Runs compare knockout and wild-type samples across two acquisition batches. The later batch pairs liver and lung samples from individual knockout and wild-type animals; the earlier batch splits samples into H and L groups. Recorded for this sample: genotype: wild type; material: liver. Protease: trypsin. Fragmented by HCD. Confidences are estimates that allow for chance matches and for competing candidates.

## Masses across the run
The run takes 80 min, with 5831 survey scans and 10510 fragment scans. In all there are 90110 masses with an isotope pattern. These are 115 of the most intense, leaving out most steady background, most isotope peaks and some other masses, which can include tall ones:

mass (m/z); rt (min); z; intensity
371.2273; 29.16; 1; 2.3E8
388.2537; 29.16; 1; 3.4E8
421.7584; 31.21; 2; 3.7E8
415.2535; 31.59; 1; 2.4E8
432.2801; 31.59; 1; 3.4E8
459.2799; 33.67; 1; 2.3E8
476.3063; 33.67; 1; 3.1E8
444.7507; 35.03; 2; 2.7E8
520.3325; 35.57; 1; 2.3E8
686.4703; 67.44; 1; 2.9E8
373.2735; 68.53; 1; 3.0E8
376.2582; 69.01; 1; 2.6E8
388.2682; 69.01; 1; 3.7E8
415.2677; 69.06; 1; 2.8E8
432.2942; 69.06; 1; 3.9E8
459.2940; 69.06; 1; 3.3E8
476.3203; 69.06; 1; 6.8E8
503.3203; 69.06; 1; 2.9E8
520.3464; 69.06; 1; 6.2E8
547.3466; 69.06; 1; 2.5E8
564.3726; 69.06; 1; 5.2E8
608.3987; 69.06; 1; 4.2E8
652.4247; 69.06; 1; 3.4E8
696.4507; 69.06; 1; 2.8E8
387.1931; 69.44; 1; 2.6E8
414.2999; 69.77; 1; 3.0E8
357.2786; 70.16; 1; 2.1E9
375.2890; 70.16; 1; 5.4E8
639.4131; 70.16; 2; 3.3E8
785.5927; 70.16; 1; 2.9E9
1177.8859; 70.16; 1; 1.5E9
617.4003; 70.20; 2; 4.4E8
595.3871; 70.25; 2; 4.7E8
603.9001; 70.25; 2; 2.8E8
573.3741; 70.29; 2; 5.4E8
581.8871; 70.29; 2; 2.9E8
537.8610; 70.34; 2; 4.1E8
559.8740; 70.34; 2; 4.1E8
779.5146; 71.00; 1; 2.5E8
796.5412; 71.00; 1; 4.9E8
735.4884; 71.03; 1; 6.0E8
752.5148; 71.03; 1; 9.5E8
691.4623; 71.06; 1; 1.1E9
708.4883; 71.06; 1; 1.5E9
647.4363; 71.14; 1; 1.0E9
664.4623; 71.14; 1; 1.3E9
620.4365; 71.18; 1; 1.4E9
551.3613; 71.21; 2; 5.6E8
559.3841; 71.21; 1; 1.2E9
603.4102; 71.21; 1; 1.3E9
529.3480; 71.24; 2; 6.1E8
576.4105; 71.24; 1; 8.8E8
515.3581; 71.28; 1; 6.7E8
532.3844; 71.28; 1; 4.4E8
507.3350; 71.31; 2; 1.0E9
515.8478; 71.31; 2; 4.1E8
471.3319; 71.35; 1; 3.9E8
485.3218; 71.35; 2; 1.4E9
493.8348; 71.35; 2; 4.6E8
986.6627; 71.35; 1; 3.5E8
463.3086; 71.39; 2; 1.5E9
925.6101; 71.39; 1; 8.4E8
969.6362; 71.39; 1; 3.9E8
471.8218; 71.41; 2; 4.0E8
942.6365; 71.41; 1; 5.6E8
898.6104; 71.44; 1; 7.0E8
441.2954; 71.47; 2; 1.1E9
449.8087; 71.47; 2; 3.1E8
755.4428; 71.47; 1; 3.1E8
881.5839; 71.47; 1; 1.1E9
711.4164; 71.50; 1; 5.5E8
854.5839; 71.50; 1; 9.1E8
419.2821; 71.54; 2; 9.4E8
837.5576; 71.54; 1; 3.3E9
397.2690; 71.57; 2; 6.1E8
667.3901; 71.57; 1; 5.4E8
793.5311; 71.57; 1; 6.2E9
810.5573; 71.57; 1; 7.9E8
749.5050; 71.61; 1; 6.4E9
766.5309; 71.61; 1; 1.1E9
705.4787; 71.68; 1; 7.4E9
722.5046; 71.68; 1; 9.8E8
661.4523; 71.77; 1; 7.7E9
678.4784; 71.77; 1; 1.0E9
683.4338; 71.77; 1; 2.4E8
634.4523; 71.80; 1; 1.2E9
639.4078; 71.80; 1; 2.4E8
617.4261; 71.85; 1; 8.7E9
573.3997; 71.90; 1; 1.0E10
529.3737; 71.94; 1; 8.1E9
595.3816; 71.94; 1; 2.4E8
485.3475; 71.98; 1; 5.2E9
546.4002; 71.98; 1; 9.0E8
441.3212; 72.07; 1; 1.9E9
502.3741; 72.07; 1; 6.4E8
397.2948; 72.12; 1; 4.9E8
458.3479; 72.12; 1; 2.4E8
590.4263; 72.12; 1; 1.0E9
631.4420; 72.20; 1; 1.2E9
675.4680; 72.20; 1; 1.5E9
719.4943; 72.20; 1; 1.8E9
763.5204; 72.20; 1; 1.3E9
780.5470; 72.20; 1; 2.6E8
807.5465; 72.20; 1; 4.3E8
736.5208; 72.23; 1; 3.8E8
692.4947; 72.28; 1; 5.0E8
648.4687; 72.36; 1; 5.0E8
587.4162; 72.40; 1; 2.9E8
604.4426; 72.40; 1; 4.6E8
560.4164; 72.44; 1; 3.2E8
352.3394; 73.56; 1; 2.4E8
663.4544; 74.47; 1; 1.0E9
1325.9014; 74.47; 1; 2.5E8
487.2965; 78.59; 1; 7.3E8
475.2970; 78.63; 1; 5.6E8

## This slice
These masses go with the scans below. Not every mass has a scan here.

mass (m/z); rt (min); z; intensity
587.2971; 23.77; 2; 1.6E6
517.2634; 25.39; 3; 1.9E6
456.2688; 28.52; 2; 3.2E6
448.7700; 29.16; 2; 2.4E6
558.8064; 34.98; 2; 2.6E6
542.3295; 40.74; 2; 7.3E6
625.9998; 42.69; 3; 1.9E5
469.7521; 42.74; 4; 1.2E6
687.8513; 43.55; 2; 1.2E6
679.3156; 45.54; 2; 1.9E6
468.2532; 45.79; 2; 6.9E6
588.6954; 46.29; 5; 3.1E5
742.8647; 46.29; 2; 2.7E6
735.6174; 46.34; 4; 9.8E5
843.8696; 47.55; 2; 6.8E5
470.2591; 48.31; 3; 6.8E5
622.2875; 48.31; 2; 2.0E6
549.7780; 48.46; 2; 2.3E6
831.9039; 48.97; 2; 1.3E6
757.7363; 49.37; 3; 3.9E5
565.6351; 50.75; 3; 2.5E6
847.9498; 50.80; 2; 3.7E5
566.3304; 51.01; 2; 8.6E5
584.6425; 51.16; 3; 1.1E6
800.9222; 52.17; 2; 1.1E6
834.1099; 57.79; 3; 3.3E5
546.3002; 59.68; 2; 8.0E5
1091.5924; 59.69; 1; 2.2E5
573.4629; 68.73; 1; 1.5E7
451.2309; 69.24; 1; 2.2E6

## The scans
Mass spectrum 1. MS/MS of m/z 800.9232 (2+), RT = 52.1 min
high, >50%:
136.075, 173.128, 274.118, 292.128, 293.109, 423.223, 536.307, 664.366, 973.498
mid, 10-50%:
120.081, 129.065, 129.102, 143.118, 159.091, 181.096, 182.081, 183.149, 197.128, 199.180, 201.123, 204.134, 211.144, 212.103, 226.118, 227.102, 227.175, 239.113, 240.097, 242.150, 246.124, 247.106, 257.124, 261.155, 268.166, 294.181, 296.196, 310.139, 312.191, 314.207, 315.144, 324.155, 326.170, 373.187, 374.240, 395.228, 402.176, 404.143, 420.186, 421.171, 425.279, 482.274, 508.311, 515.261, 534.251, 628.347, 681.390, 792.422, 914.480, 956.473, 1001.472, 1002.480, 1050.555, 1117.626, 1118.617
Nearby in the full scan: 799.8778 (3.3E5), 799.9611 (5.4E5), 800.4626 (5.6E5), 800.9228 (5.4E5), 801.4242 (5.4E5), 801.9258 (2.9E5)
Fragment assignments: y1 +Y = 182.081, y2 +Q = 310.139, y8 = 973.498, b2 +II = 227.175, b3 +S = 314.207, b5 +WQ = 628.347, b9 = 1050.555, y2-H2O = 292.128, y2-NH3 = 293.109, y3-H2O = 420.186, y3-NH3 = 421.171, y4-NH3 = 534.251, y8-NH3 = 956.473, b3-H2O = 296.196, b4-H2O = 482.274, a2 = 199.180, int PPE = 324.155, int PEV = 326.170, int SWQ = 402.176, int PPEV = 423.223, int ISWQ = 515.261, int PPEVI = 536.307, int PPEVIQ = 664.366, Imm-Y = 136.075, Imm-W = 159.091
ID: IISWQPPEVIQQY (firm)

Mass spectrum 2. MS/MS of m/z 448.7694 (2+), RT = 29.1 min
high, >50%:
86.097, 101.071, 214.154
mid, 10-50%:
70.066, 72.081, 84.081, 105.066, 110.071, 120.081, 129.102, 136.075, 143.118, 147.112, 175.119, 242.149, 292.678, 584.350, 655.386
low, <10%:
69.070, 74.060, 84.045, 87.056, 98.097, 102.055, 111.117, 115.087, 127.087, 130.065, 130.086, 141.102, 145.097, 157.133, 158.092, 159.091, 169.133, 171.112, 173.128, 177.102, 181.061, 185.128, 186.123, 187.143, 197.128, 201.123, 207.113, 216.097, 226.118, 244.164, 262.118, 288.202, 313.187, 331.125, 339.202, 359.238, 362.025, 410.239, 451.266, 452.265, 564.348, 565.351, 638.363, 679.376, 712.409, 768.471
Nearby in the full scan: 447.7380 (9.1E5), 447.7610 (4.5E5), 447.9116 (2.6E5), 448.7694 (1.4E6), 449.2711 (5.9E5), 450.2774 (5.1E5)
Fragment assignments: y1 +R = 175.119, y3 +LA = 359.238, y5 +PQ = 584.350, y5²⁺ = 292.678, y6 +A = 655.386, y7 +L = 768.471, b2 +[+57.0215]-AL = 242.149, b3 +A = 313.187, b4 +P = 410.239, y1-NH3 = 158.092, y6-NH3 = 638.363, a1 = 101.071, a2 = 214.154, int LA-CO = 157.133, int LA = 185.128, int PQ = 226.118, int PQL = 339.202, Imm-P = 70.066, Imm-Q-NH3 = 84.045, Imm-L/I = 86.097
ID: [+57.0215]-ALAPQLAR (good)

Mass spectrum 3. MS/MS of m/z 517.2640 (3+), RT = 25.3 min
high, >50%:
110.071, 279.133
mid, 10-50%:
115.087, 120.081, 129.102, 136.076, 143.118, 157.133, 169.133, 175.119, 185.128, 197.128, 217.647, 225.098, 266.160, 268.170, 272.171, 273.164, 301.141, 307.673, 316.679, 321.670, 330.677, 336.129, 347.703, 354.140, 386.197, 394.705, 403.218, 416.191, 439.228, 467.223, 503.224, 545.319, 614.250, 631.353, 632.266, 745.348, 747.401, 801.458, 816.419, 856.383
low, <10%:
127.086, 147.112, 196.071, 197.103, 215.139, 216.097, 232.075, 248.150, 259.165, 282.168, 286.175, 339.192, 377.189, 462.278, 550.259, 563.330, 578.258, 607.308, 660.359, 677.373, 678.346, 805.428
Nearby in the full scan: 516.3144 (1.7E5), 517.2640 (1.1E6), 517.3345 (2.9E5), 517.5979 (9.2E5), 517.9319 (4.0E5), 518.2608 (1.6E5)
Fragment assignments: y2 +PY = 279.133, y3 +H = 416.191, y4 +S = 503.224, y5 +E = 632.266, y6 +I = 745.348, b2 +HK = 266.160, b4 +PV = 462.278, b5 +T = 563.330, b5²⁺ = 282.168, b6 +N = 677.373, b6²⁺ = 339.192, b7 +Q = 805.428, b7²⁺ = 403.218, y5-H2O = 614.250, y7-NH3 = 856.383, b2-H2O = 248.150, b5-H2O = 545.319, b5-H2O²⁺ = 273.164, b6-NH3²⁺ = 330.677, b7-NH3²⁺ = 394.705, int PV-CO = 169.133, int SH-CO = 197.103, int PV = 197.128, int TN = 216.097, int SH = 225.098, int ESH-H2O = 336.129, int ESH = 354.140, int IESH = 467.223, Imm-H = 110.071, Imm-Y = 136.076
ID: HKPVTNQIESHPY (firm)

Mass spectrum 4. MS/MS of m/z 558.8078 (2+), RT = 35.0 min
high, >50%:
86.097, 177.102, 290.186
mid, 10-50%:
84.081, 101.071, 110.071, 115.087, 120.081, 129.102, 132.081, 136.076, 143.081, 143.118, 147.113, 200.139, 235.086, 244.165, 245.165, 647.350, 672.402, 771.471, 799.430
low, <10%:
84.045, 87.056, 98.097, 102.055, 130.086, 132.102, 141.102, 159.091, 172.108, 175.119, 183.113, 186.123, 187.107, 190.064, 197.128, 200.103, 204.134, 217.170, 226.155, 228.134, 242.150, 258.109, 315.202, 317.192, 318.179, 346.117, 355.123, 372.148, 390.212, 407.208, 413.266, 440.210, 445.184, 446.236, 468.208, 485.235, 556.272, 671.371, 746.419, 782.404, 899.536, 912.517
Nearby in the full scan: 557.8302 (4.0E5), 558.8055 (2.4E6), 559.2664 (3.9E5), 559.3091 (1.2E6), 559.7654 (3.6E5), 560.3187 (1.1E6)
Fragment assignments: y1 +K = 147.113, y2 +P = 244.165, y3 +A = 315.202, y6 +ENL = 671.371, y7 +Q = 799.430, y8 +L = 912.517, b2 +[+57.0215]-FL = 318.179, b3 +Q = 446.236, y1-H2O = 129.102, y1-NH3 = 130.086, y2-H2O = 226.155, y7-NH3 = 782.404, a1 = 177.102, a2 = 290.186, int NL-CO = 200.139, int NL = 228.134, int LQ = 242.150, int QE = 258.109, int QEN = 372.148, int LQEN = 485.235, Imm-E-H2O = 84.045, Imm-K-NH3 = 84.081, Imm-L/I = 86.097, Imm-N = 87.056, Imm-Q = 101.071, Imm-E = 102.055, Imm-F = 120.081
ID: [+57.0215]-FLQENLAPK (good)

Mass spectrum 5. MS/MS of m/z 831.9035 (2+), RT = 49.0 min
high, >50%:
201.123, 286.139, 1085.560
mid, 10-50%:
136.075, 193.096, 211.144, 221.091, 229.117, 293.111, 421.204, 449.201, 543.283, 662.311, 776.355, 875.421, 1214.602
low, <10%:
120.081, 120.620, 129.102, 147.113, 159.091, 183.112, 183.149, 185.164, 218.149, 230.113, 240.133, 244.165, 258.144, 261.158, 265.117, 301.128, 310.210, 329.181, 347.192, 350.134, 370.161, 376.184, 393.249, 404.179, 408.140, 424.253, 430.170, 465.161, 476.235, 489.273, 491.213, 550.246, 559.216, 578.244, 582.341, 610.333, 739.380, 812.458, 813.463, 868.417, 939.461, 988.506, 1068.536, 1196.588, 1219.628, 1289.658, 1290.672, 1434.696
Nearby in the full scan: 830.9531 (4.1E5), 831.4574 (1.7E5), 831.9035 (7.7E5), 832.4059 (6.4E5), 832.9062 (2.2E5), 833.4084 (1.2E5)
Fragment assignments: y1 +K = 147.113, y2 +A = 218.149, y3 +E = 347.192, y4 +E = 476.235, y5 +W = 662.311, y6 +N = 776.355, y7 +V = 875.421, y8 +L = 988.506, y9 +P = 1085.560, y9²⁺ = 543.283, y10 +E = 1214.602, y12 +GY = 1434.696, b2 +DL = 229.117, b3 +G = 286.139, b4 +Y = 449.201, b5 +E = 578.244, y1-H2O = 129.102, y3-H2O = 329.181, y9-NH3 = 1068.536, y10-H2O = 1196.588, a2 = 201.123, a3 = 258.144, a4 = 421.204, a5 = 550.246, int PL-CO = 183.149, int GY-CO = 193.096, int PL = 211.144, int GY = 221.091, int YE-CO = 265.117, int YE = 293.111, int NW = 301.128, int PLV = 310.210, int GYE = 350.134, int PLVN = 424.253, int NWE = 430.170, int NWEE = 559.216, int PLVNW = 610.333, int PLVNWE = 739.380, Imm-Y = 136.075, Imm-W = 159.091
ID: DLGYEPLVNWEEAK (firm)

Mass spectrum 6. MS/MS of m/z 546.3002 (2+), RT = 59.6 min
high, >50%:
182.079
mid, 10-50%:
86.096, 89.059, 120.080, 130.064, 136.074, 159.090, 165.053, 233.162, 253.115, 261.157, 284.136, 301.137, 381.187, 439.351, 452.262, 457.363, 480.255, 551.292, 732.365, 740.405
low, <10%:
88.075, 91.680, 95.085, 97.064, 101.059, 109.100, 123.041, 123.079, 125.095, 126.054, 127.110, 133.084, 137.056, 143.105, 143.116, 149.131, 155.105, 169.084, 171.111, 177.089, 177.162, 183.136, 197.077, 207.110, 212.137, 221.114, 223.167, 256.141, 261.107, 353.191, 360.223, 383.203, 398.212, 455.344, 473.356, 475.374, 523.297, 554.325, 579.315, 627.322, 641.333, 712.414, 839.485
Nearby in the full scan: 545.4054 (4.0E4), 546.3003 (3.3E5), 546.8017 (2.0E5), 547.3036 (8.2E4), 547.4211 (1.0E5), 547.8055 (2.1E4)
Fragment assignments: y1 +Y = 182.079, y2 +A = 253.115, y6 = 732.365, b2 +FL = 261.157, b3 +V = 360.223, b5 +PP = 554.325, b6 +W = 740.405, a2 = 233.162, a6 = 712.414, int VA-CO = 143.116, int VA = 171.111, int PW-CO = 256.141, int PW = 284.136, int PPW = 381.187, int PWV = 383.203, int VPPW = 480.255, int PPWVA = 551.292, Imm-L/I = 86.096, Imm-F = 120.080, Imm-Y = 136.074, Imm-W = 159.090
ID: FLVPPWVAY (firm)

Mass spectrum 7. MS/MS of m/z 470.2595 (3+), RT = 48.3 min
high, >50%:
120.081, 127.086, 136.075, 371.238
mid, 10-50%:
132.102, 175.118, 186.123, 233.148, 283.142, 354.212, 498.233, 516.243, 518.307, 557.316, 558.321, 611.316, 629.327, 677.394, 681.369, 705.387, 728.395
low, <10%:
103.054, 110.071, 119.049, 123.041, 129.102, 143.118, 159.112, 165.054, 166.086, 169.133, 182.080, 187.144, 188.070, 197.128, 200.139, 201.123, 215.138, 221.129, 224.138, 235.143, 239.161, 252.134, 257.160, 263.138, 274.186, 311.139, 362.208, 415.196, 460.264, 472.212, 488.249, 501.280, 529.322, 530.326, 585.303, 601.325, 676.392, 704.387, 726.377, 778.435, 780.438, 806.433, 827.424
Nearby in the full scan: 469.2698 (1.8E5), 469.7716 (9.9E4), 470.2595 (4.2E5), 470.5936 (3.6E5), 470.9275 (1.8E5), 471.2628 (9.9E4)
Fragment assignments: nothing assigned
ID: unknown

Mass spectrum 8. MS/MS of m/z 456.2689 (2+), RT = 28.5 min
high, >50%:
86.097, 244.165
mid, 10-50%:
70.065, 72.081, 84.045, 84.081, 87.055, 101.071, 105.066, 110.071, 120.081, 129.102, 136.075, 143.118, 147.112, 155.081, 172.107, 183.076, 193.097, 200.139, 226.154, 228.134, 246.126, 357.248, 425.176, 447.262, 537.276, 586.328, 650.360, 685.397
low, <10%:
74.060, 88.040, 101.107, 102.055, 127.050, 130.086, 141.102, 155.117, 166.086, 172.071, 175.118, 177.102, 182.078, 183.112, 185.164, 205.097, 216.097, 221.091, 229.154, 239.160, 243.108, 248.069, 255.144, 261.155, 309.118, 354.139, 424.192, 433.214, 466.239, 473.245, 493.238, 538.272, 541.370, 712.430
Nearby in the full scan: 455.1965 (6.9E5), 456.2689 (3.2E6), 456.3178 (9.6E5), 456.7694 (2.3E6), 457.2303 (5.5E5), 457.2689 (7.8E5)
Fragment assignments: y1 +K = 147.112, y2 +P = 244.165, y3 +L = 357.248, y5 +AL = 541.370, y7 +GN = 712.430, y1-H2O = 129.102, y1-NH3 = 130.086, y2-H2O = 226.154, b2-NH3 = 183.076, b4-NH3 = 354.139, b5-H2O = 424.192, b5-NH3 = 425.176, b6-H2O = 537.276, b7-H2O = 650.360, a1 = 101.071, a2 = 172.107, prec-H2O²⁺ = 447.262, int GN = 172.071, int AGN = 243.108, Imm-P = 70.065, Imm-Q-NH3 = 84.045, Imm-K-NH3 = 84.081, Imm-L/I = 86.097, Imm-N = 87.055, Imm-K = 101.107
ID: QAGNALLPK (firm)

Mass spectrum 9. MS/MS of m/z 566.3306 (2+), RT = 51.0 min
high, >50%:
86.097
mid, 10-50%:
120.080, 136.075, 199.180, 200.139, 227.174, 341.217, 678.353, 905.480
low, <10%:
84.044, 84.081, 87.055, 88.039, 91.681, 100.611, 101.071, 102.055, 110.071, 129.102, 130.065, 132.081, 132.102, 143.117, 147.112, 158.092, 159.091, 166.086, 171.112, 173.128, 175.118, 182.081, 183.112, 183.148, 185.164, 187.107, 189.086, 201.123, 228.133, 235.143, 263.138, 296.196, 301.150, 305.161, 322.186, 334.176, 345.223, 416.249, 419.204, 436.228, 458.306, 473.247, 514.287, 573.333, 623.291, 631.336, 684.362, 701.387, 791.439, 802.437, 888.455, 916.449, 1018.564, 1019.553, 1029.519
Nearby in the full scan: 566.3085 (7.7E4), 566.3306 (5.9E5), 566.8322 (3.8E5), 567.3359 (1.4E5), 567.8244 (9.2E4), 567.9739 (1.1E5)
Fragment assignments: y1 +R = 175.118, y2 +F = 322.186, y3 +N = 436.228, y5 +LE = 678.353, y6 +L = 791.439, y7 +N = 905.480, y8 +I = 1018.564, b2 +LI = 227.174, b3 +N = 341.217, y1-NH3 = 158.092, y2-NH3 = 305.161, y3-NH3 = 419.204, y7-NH3 = 888.455, a2 = 199.180, int IN-CO = 200.139, int IN = 228.133, Imm-E-H2O = 84.044, Imm-L/I = 86.097, Imm-N = 87.055, Imm-E = 102.055, Imm-F = 120.080
ID: LINLLENFR (firm)

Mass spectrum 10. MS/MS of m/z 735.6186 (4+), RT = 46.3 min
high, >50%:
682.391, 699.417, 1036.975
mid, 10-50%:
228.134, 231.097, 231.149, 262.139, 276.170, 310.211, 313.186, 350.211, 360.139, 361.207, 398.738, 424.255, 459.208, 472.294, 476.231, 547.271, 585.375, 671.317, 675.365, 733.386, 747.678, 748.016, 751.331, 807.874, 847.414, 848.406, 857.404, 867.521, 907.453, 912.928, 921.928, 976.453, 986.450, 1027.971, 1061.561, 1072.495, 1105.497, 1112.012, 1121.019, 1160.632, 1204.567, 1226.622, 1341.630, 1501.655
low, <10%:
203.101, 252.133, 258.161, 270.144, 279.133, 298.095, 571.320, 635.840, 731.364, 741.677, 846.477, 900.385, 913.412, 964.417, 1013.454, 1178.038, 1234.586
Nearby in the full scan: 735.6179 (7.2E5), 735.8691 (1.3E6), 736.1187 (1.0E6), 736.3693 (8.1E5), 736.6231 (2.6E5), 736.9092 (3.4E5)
Fragment assignments: y2 +DK = 262.139, y3 +V = 361.207, y4 +D = 476.231, y5 +A = 547.271, y6 +K = 675.365, y8 +GD = 847.414, y9 +E = 976.453, y10 +E = 1105.497, y11 +V = 1204.567, y12 +H = 1341.630, y12²⁺ = 671.317, y13 +C[+57.0215] = 1501.655, y13²⁺ = 751.331, y14²⁺ +I = 807.874, y15²⁺ +V = 857.404, y16²⁺ +E = 921.928, y17²⁺ +E = 986.450, y18²⁺ +T = 1036.975, y19²⁺ +A = 1072.495, y20²⁺ +P = 1121.019, y20³⁺ = 747.678, y21²⁺ +N = 1178.038, y22²⁺ +L = 1234.586, b2 +KF = 276.170, b4 +PV = 472.294, b5 +L = 585.375, b6 +N = 699.417, b6²⁺ = 350.211, b7²⁺ +P = 398.738, y4-NH3 = 459.208, y15-H2O²⁺ = 848.406, y16-H2O²⁺ = 912.928, y16-NH3²⁺ = 913.412, y18-H2O²⁺ = 1027.971, y20-H2O²⁺ = 1112.012, b2-H2O = 258.161, b4-NH3²⁺ = 228.134, b6-NH3 = 682.391, prec-NH3⁴⁺ = 731.364, int TE-CO = 203.101, int TE = 231.097, int PAT-H2O = 252.133, int PAT = 270.144, int C[+57.0215]H = 298.095, int PVL = 310.211, int TEE = 360.139, int PVLN = 424.255, y20³⁺ 13C = 748.016
ID: KFPVLNPATEEVIC[+57.0215]HVEEGDKADVDK (firm)

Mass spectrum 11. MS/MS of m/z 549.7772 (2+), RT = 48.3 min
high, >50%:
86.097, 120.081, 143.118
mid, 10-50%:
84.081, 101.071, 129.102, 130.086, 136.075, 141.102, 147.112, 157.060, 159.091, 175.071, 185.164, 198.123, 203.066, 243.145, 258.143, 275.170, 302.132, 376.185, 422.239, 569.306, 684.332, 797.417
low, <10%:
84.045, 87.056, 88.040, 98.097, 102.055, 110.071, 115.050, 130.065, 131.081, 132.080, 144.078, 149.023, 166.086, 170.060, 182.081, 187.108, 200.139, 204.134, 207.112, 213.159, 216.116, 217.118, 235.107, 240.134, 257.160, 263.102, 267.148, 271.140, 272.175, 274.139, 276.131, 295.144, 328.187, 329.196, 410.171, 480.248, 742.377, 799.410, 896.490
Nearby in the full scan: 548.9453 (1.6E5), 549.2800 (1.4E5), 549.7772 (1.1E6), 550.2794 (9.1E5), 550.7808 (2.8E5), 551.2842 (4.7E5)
Fragment assignments: y1 +K = 147.112, y2 +Q = 275.170, y3 +F = 422.239, y4 +F = 569.306, y5 +D = 684.332, y6 +L = 797.417, y7 +V = 896.490, b2 +SD = 203.066, b3 +V = 302.132, y1-H2O = 129.102, y1-NH3 = 130.086, y2-H2O = 257.160, y2-NH3 = 258.143, a2 = 175.071, a3 = 274.139, int VL-CO = 185.164, int VL = 213.159, int DF-CO = 235.107, int DF = 263.102, int FF-CO = 267.148, int FQ = 276.131, int FF = 295.144, int DVL = 328.187, int LDF = 376.185, int DFF = 410.171, Imm-Q-NH3 = 84.045, Imm-K-NH3 = 84.081, Imm-L/I = 86.097, Imm-D = 88.040, Imm-Q = 101.071, Imm-F = 120.081
ID: SDVLDFFQK (firm)

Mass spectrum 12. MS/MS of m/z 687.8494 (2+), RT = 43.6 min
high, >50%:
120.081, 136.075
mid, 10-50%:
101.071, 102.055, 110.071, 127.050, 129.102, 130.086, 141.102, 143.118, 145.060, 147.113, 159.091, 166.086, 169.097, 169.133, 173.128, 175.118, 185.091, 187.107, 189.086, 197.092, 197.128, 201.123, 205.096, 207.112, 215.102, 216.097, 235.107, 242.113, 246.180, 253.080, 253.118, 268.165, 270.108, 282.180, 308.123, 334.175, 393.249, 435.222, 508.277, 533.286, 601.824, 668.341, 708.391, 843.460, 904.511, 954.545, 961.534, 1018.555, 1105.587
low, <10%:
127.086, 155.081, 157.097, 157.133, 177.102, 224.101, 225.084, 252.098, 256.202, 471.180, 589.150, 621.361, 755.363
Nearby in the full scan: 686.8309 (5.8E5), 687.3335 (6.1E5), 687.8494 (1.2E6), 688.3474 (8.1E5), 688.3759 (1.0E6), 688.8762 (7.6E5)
Fragment assignments: y1 +K = 147.113, y2 +V = 246.180, y3 +F = 393.249, y4 +D = 508.277, y5 +L = 621.361, y6 +S = 708.391, y8 +PV = 904.511, y9 +G = 961.534, y10 +G = 1018.555, y11 +S = 1105.587, y12²⁺ +P = 601.824, b2 +[+57.0215]-DP = 270.108, b5 +SGG = 471.180, y1-H2O = 129.102, y1-NH3 = 130.086, b2-H2O = 252.098, a1 = 145.060, a2 = 242.113, Imm-F = 120.081
ID: [+57.0215]-DPSGGPVSLDFVK (tentative); D[+57.0215]PSGGPVSLDFVK (speculative)
The fragments leave the site open.

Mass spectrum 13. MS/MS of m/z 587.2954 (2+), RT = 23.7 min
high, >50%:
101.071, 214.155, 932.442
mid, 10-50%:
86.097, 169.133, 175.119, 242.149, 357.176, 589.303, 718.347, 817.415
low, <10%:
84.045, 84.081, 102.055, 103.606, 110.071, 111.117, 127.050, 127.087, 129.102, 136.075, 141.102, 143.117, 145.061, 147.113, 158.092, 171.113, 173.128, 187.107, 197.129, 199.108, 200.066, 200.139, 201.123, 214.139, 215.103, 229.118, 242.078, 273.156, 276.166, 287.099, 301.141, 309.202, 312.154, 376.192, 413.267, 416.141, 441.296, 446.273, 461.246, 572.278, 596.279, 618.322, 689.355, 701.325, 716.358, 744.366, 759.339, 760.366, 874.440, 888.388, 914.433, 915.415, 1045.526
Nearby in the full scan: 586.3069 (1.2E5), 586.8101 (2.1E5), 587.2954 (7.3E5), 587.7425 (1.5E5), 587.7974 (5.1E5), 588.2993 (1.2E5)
Fragment assignments: y1 +R = 175.119, y2 +T = 276.166, y4 +GQ = 461.246, y5 +Q = 589.303, y6 +E = 718.347, y7 +V = 817.415, y8 +D = 932.442, y9 +I = 1045.526, b2 +[+57.0215]-AI = 242.149, b3 +D = 357.176, y1-NH3 = 158.092, y5-NH3 = 572.278, y6-NH3 = 701.325, y8-H2O = 914.433, y8-NH3 = 915.415, a1 = 101.071, a2 = 214.155, int DV-CO = 187.107, int ID-CO = 201.123, int DV = 215.103, int ID = 229.118, Imm-E-H2O = 84.045, Imm-L/I = 86.097, Imm-E = 102.055
ID: [+57.0215]-AIDVEQGQTR (fair)

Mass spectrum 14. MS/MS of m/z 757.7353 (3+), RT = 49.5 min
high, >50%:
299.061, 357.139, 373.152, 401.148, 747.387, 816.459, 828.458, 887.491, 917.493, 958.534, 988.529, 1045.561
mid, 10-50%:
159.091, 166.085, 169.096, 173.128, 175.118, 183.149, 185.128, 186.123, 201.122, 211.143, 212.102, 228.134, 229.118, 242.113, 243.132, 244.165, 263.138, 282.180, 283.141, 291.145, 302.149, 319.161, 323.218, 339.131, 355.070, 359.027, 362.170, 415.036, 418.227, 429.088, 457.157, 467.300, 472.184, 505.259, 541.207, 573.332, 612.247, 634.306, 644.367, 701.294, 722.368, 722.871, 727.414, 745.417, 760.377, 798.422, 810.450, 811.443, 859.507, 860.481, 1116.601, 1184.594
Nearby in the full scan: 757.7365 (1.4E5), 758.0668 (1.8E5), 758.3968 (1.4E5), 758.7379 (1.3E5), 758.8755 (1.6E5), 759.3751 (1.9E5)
Fragment assignments: y3 +GDK = 319.161, y4 +V = 418.227, y5 +S = 505.259, y6 +E = 634.306, y7 +I = 747.387, y8 +I = 860.481, y9 +G = 917.493, y10 +A = 988.529, y15²⁺ = 722.368, b1 +[+57.0215]-K = 186.123, b4 +PAL = 467.300, b6 +PY = 727.414, b7 +T = 828.458, b11 = 1184.594, b3-NH3²⁺ = 169.096, b7-H2O = 810.450, b7-NH3 = 811.443, int VAG = 228.134, int PGS = 242.113, int PAL = 282.180, int PGSD = 357.139, int PYT = 362.170, y15²⁺ 13C = 722.871
ID: [+57.0215]-KPALPYTPGSDVAGIIESVGDK (fair); K[+57.0215]PALPYTPGSDVAGIIESVGDK (speculative)
The fragments leave the site open.

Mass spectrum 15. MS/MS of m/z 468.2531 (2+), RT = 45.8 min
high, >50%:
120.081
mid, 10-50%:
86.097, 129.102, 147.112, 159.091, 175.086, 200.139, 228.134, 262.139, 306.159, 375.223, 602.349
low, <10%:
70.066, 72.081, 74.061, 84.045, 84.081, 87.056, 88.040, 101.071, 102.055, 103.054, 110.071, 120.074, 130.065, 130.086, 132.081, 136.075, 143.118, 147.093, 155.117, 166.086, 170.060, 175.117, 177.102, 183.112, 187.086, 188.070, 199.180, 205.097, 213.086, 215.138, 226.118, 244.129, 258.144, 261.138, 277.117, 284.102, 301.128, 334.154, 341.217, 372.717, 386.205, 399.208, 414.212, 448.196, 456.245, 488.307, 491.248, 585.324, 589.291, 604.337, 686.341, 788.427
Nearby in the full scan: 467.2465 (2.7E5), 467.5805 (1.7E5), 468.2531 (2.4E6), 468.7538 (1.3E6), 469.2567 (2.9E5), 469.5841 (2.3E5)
Fragment assignments: y1 +K = 147.112, y2 +D = 262.139, y3 +L = 375.223, y4 +I = 488.307, y5 +N = 602.349, y6 +W = 788.427, b2 +FW = 334.154, b3 +N = 448.196, y1-H2O = 129.102, y1-NH3 = 130.086, y2-H2O = 244.129, y5-NH3 = 585.324, y6-NH3²⁺ = 386.205, a2 = 306.159, int NI-CO = 200.139, int NI = 228.134, int WN = 301.128, int NIL = 341.217, int WNI = 414.212, int NILD = 456.245, Imm-K-NH3 = 84.081, Imm-L/I = 86.097, Imm-N = 87.056, Imm-D = 88.040, Imm-F = 120.081, Imm-W = 159.091
ID: FWNILDK (firm)

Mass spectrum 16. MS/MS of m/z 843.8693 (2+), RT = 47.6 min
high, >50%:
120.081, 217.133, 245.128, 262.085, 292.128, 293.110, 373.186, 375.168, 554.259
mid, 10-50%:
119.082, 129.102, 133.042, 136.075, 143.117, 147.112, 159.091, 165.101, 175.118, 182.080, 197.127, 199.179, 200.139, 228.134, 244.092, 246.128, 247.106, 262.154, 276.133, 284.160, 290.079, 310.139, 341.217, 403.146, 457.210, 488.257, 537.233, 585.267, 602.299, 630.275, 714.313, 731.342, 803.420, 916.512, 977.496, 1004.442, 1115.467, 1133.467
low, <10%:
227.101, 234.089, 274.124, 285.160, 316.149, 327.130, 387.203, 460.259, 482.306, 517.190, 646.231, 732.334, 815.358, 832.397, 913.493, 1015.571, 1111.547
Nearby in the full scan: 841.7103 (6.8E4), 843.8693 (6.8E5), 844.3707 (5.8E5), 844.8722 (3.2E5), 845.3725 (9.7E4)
Fragment assignments: y1 +Y = 182.080, y2 +Q = 310.139, y3 +F = 457.210, y4 +P = 554.259, b2 +TC[+57.0215] = 262.085, b3 +L = 375.168, b4 +L = 488.257, b5 +N = 602.299, b6 +E = 731.342, b7 +T = 832.397, b9 +GD = 1004.442, b10 +E = 1133.467, y2-H2O = 292.128, y2-NH3 = 293.110, y4-NH3 = 537.233, b5-NH3 = 585.267, b6-NH3 = 714.313, b7-NH3 = 815.358, b10-H2O = 1115.467, a2 = 234.089, a4 = 460.259, int LN-CO = 200.139, int PF-CO = 217.133, int EP = 227.101, int LN = 228.134, int NE = 244.092, int PF = 245.128, int C[+57.0215]L-CO = 246.128, int C[+57.0215]L = 274.124, int FQ = 276.133, int LLN = 341.217, int PFQ = 373.186, int C[+57.0215]LL = 387.203, int ETGD = 403.146, Imm-F = 120.081, Imm-C(cam) = 133.042, Imm-Y = 136.075
ID: TC[+57.0215]LLNETGDEPFQY (firm)

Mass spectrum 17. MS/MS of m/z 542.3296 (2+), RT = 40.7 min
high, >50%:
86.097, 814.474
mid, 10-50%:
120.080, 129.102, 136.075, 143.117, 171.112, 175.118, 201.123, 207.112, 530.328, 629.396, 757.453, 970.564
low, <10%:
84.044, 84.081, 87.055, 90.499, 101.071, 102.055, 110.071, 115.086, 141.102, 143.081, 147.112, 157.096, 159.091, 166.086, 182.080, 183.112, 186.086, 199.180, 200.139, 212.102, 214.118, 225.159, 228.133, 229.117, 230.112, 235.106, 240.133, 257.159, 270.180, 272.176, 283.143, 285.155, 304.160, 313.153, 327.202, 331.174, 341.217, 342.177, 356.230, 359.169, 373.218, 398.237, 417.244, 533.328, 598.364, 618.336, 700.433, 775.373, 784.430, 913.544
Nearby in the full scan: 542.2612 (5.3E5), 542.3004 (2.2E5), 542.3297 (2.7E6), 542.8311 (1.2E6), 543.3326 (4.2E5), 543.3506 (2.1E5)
Fragment assignments: y1 +R = 175.118, y2 +E = 304.160, y3 +L = 417.244, y4 +L = 530.328, y5 +V = 629.396, y6 +A = 700.433, y7 +G = 757.453, y8 +G = 814.474, y9 +V = 913.544, y10 +G = 970.564, b2 +LG = 171.112, b3 +V = 270.180, b4 +G = 327.202, a2 = 143.117, int GV-CO = 129.102, int GV = 157.096, int GGA = 186.086, int GVG = 214.118, int GAV = 228.133, int VGGA = 285.155, int GAVL = 341.217, Imm-E-H2O = 84.044, Imm-L/I = 86.097, Imm-E = 102.055
ID: LGVGGAVLLER (firm)

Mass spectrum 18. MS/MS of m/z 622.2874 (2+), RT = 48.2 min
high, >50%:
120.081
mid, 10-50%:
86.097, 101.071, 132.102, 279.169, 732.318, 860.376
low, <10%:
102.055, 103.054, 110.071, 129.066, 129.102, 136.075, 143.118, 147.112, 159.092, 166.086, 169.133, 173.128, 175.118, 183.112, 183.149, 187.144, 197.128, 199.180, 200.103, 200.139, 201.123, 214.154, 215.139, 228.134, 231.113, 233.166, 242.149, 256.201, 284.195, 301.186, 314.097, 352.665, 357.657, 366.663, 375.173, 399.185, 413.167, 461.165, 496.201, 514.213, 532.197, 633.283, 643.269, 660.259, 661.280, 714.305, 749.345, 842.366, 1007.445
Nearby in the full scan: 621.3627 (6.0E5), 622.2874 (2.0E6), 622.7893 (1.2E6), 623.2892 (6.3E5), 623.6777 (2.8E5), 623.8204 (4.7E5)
Fragment assignments: nothing assigned
ID: unassigned

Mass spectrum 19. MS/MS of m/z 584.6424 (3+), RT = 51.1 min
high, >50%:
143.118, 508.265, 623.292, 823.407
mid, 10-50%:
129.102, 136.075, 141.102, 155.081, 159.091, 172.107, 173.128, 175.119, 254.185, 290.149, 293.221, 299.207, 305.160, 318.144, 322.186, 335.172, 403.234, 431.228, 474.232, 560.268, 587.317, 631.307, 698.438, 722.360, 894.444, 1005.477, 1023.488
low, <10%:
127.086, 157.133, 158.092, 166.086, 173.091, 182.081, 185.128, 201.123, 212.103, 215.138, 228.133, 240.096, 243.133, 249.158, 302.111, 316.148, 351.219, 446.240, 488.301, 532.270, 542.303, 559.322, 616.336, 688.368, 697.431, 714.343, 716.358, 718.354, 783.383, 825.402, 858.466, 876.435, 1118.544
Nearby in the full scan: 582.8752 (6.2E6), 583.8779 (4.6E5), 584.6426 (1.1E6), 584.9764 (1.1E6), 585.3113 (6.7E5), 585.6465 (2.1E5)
Fragment assignments: y1 +R = 175.119, y2 +F = 322.186, y3 +W = 508.265, y4 +D = 623.292, y5 +V = 722.360, y6 +T = 823.407, y7 +A = 894.444, y8 +E = 1023.488, b2 +[+57.0215]-LK = 299.207, b7 = 858.466, y1-NH3 = 158.092, y2-NH3 = 305.160, y7-H2O = 876.435, y8-H2O = 1005.477, y12-H2O²⁺ = 718.354, b2-H2O²⁺ = 141.102, a1 = 143.118, int PG-CO = 127.086, int PG = 155.081, int AT = 173.091, int TV-CO = 173.128, int TV = 201.123, int LE-CO = 215.138, int LE = 243.133, int DW = 302.111, int TVD = 316.148, int PGY = 318.144, int PGYL = 431.228, int KPGY = 446.240, int PGYLE = 560.268, int PGYLEA = 631.307, Imm-Y = 136.075, Imm-W = 159.091
ID: [+57.0215]-LKPGYLEATVDWFR (fair)

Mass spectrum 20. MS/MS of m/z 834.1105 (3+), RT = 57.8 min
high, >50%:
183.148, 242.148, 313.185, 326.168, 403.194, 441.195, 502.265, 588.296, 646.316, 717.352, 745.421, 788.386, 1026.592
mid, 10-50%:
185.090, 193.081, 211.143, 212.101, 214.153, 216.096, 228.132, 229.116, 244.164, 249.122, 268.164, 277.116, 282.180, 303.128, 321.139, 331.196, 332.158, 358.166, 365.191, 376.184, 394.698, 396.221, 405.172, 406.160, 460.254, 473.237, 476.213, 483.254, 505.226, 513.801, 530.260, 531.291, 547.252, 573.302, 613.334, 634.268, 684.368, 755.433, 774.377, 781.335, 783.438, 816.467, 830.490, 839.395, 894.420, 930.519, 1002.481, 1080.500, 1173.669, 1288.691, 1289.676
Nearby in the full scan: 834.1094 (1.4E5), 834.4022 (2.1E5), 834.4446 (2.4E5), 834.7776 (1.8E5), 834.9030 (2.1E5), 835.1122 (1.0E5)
Fragment assignments: y2 +PK = 244.164, y7 = 745.421, y8 +A = 816.467, y10 +PL = 1026.592, y10²⁺ = 513.801, y11 +F = 1173.669, y12 +D = 1288.691, b2 +[+57.0215]-IA = 242.148, b3 +A = 313.185, b4 +F = 460.254, b5 +A = 531.291, b6 +D = 646.316, b7 +A = 717.352, b8 +A = 788.386, b10 +VD = 1002.481, a2 = 214.153, int AVP = 268.164, int PLA = 282.180, int DPI = 326.168, int PAY = 332.158, int IDF = 376.184, int APAY = 403.194, int AFAD = 405.172, int DPID = 441.195, int PIDF = 473.237, int PAYAV = 502.265, int PLAPAY = 613.334
ID: [+57.0215]-IAAFADAAVDPIDFPLAPAYAVPK (fair)

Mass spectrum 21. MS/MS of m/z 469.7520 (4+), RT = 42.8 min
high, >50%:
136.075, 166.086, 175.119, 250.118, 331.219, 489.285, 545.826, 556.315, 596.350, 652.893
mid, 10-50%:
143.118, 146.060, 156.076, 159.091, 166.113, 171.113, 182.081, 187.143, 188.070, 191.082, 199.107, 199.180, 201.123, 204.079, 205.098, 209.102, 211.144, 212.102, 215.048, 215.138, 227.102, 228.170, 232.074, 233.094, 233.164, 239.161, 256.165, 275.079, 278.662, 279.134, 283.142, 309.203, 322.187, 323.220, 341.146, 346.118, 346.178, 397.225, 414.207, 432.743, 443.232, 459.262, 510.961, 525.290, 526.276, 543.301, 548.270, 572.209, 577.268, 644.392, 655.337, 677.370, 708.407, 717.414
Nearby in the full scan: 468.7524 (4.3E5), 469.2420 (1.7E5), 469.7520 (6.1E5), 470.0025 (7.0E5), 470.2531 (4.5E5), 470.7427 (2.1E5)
Fragment assignments: y1 +R = 175.119, y2 +R = 331.219, y2²⁺ = 166.113, y4 +PD = 543.301, y6²⁺ +HL = 397.225, y7²⁺ +A = 432.743, y8²⁺ +I = 489.285, y9²⁺ +L = 545.826, y10²⁺ +T = 596.350, y11²⁺ +L = 652.893, y12²⁺ +E = 717.414, y13³⁺ +P = 510.961, b2 +AC[+57.0215] = 232.074, b3 +N = 346.118, b5 +PE = 572.209, y4-H2O = 525.290, y4-NH3 = 526.276, y12-H2O²⁺ = 708.407, a2 = 204.079, int IAH = 322.187, int NPE = 341.146
ID: AC[+57.0215]NPELTLIAHLPDRR (firm)

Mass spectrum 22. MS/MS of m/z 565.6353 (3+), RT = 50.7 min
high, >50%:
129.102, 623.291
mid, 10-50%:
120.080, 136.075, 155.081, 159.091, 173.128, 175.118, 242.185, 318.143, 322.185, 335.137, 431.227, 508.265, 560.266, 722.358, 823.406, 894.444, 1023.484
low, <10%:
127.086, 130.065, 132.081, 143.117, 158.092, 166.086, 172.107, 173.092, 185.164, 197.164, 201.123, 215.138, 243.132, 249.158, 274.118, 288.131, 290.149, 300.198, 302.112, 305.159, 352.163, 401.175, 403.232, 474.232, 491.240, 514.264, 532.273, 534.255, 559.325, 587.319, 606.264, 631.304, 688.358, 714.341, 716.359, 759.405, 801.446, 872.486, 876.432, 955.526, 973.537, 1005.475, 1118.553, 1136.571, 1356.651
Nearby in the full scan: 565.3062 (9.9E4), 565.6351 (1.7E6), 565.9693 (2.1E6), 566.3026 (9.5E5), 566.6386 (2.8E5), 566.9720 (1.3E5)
Fragment assignments: y1 +R = 175.118, y2 +F = 322.185, y3 +W = 508.265, y4 +D = 623.291, y5 +V = 722.358, y6 +T = 823.406, y7 +A = 894.444, y8 +E = 1023.484, y9 +L = 1136.571, y11 +GY = 1356.651, b2 +LK = 242.185, b5 +PGY = 559.325, b7 +LE = 801.446, b8 +A = 872.486, b9 +T = 973.537, y1-NH3 = 158.092, y2-NH3 = 305.159, y3-NH3 = 491.240, y4-NH3 = 606.264, y7-H2O = 876.432, y8-H2O = 1005.475, y9-H2O = 1118.553, b9-H2O = 955.526, int PG-CO = 127.086, int PG = 155.081, int AT = 173.092, int TV-CO = 173.128, int TV = 201.123, int LE-CO = 215.138, int LE = 243.132, int DW-CO = 274.118, int DW = 302.112, int PGY = 318.143, int PGYL = 431.227, int PGYLE = 560.266, int PGYLEA = 631.304, Imm-F = 120.080, Imm-Y = 136.075, Imm-W = 159.091
ID: LKPGYLEATVDWFR (firm)

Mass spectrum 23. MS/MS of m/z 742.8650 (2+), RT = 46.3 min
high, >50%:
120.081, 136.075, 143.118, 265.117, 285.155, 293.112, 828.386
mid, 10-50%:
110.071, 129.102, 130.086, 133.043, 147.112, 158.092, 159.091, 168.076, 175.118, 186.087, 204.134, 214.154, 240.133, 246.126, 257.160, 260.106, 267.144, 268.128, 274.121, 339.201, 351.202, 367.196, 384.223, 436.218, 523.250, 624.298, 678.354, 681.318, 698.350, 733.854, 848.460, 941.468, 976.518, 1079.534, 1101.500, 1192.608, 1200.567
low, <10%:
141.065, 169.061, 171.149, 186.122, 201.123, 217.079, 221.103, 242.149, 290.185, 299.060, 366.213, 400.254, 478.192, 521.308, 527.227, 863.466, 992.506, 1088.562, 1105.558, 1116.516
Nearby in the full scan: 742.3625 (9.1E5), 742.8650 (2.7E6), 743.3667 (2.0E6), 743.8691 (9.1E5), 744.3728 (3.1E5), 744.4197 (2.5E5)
Fragment assignments: y1 +K = 147.112, y2 +G = 204.134, y3 +F = 351.202, y5 +GD = 523.250, y6 +T = 624.298, y7 +G = 681.318, y8 +F = 828.386, y9 +I = 941.468, y10 +C[+57.0215] = 1101.500, y11 +V = 1200.567, b2 +QG = 186.087, b3 +V = 285.155, b4 +V = 384.223, y1-H2O = 129.102, y1-NH3 = 130.086, y2-H2O = 186.122, b2-H2O = 168.076, b2-NH3 = 169.061, b3-H2O = 267.144, b3-NH3 = 268.128, b4-H2O = 366.213, b4-NH3 = 367.196, b5-NH3 = 527.227, b11-H2O = 1116.516, a2 = 158.092, a3 = 257.160, prec-H2O²⁺ = 733.854, int C[+57.0215]I-CO = 246.126, int VC[+57.0215] = 260.106, int C[+57.0215]I = 274.121, Imm-F = 120.081, Imm-C(cam) = 133.043
ID: QGVVC[+57.0215]IFGTGDFGK (firm)

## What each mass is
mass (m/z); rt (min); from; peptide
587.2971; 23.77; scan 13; [+57.0215]-AIDVEQGQTR (uncertain)
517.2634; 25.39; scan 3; HKPVTNQIESHPY
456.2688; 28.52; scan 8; QAGNALLPK
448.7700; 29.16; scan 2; [+57.0215]-ALAPQLAR
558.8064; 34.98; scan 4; [+57.0215]-FLQENLAPK
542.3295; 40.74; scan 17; LGVGGAVLLER
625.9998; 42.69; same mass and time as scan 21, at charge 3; AC[+57.0215]NPELTLIAHLPDRR
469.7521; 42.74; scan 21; AC[+57.0215]NPELTLIAHLPDRR
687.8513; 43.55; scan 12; [+57.0215]-DPSGGPVSLDFVK (site uncertain)
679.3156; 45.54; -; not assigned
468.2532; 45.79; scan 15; FWNILDK
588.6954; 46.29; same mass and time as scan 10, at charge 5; KFPVLNPATEEVIC[+57.0215]HVEEGDKADVDK
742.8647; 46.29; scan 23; QGVVC[+57.0215]IFGTGDFGK
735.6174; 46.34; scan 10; KFPVLNPATEEVIC[+57.0215]HVEEGDKADVDK
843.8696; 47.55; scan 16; TC[+57.0215]LLNETGDEPFQY
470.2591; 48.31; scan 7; not assigned
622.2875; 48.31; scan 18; not assigned
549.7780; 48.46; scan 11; SDVLDFFQK
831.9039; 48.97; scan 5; DLGYEPLVNWEEAK
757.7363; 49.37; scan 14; [+57.0215]-KPALPYTPGSDVAGIIESVGDK (site uncertain)
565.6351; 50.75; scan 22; LKPGYLEATVDWFR
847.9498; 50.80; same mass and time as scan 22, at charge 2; LKPGYLEATVDWFR
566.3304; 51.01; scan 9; LINLLENFR
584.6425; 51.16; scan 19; [+57.0215]-LKPGYLEATVDWFR (uncertain)
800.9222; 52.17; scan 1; IISWQPPEVIQQY
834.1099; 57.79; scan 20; [+57.0215]-IAAFADAAVDPIDFPLAPAYAVPK (uncertain)
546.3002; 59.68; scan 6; FLVPPWVAY
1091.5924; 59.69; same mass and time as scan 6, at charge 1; FLVPPWVAY
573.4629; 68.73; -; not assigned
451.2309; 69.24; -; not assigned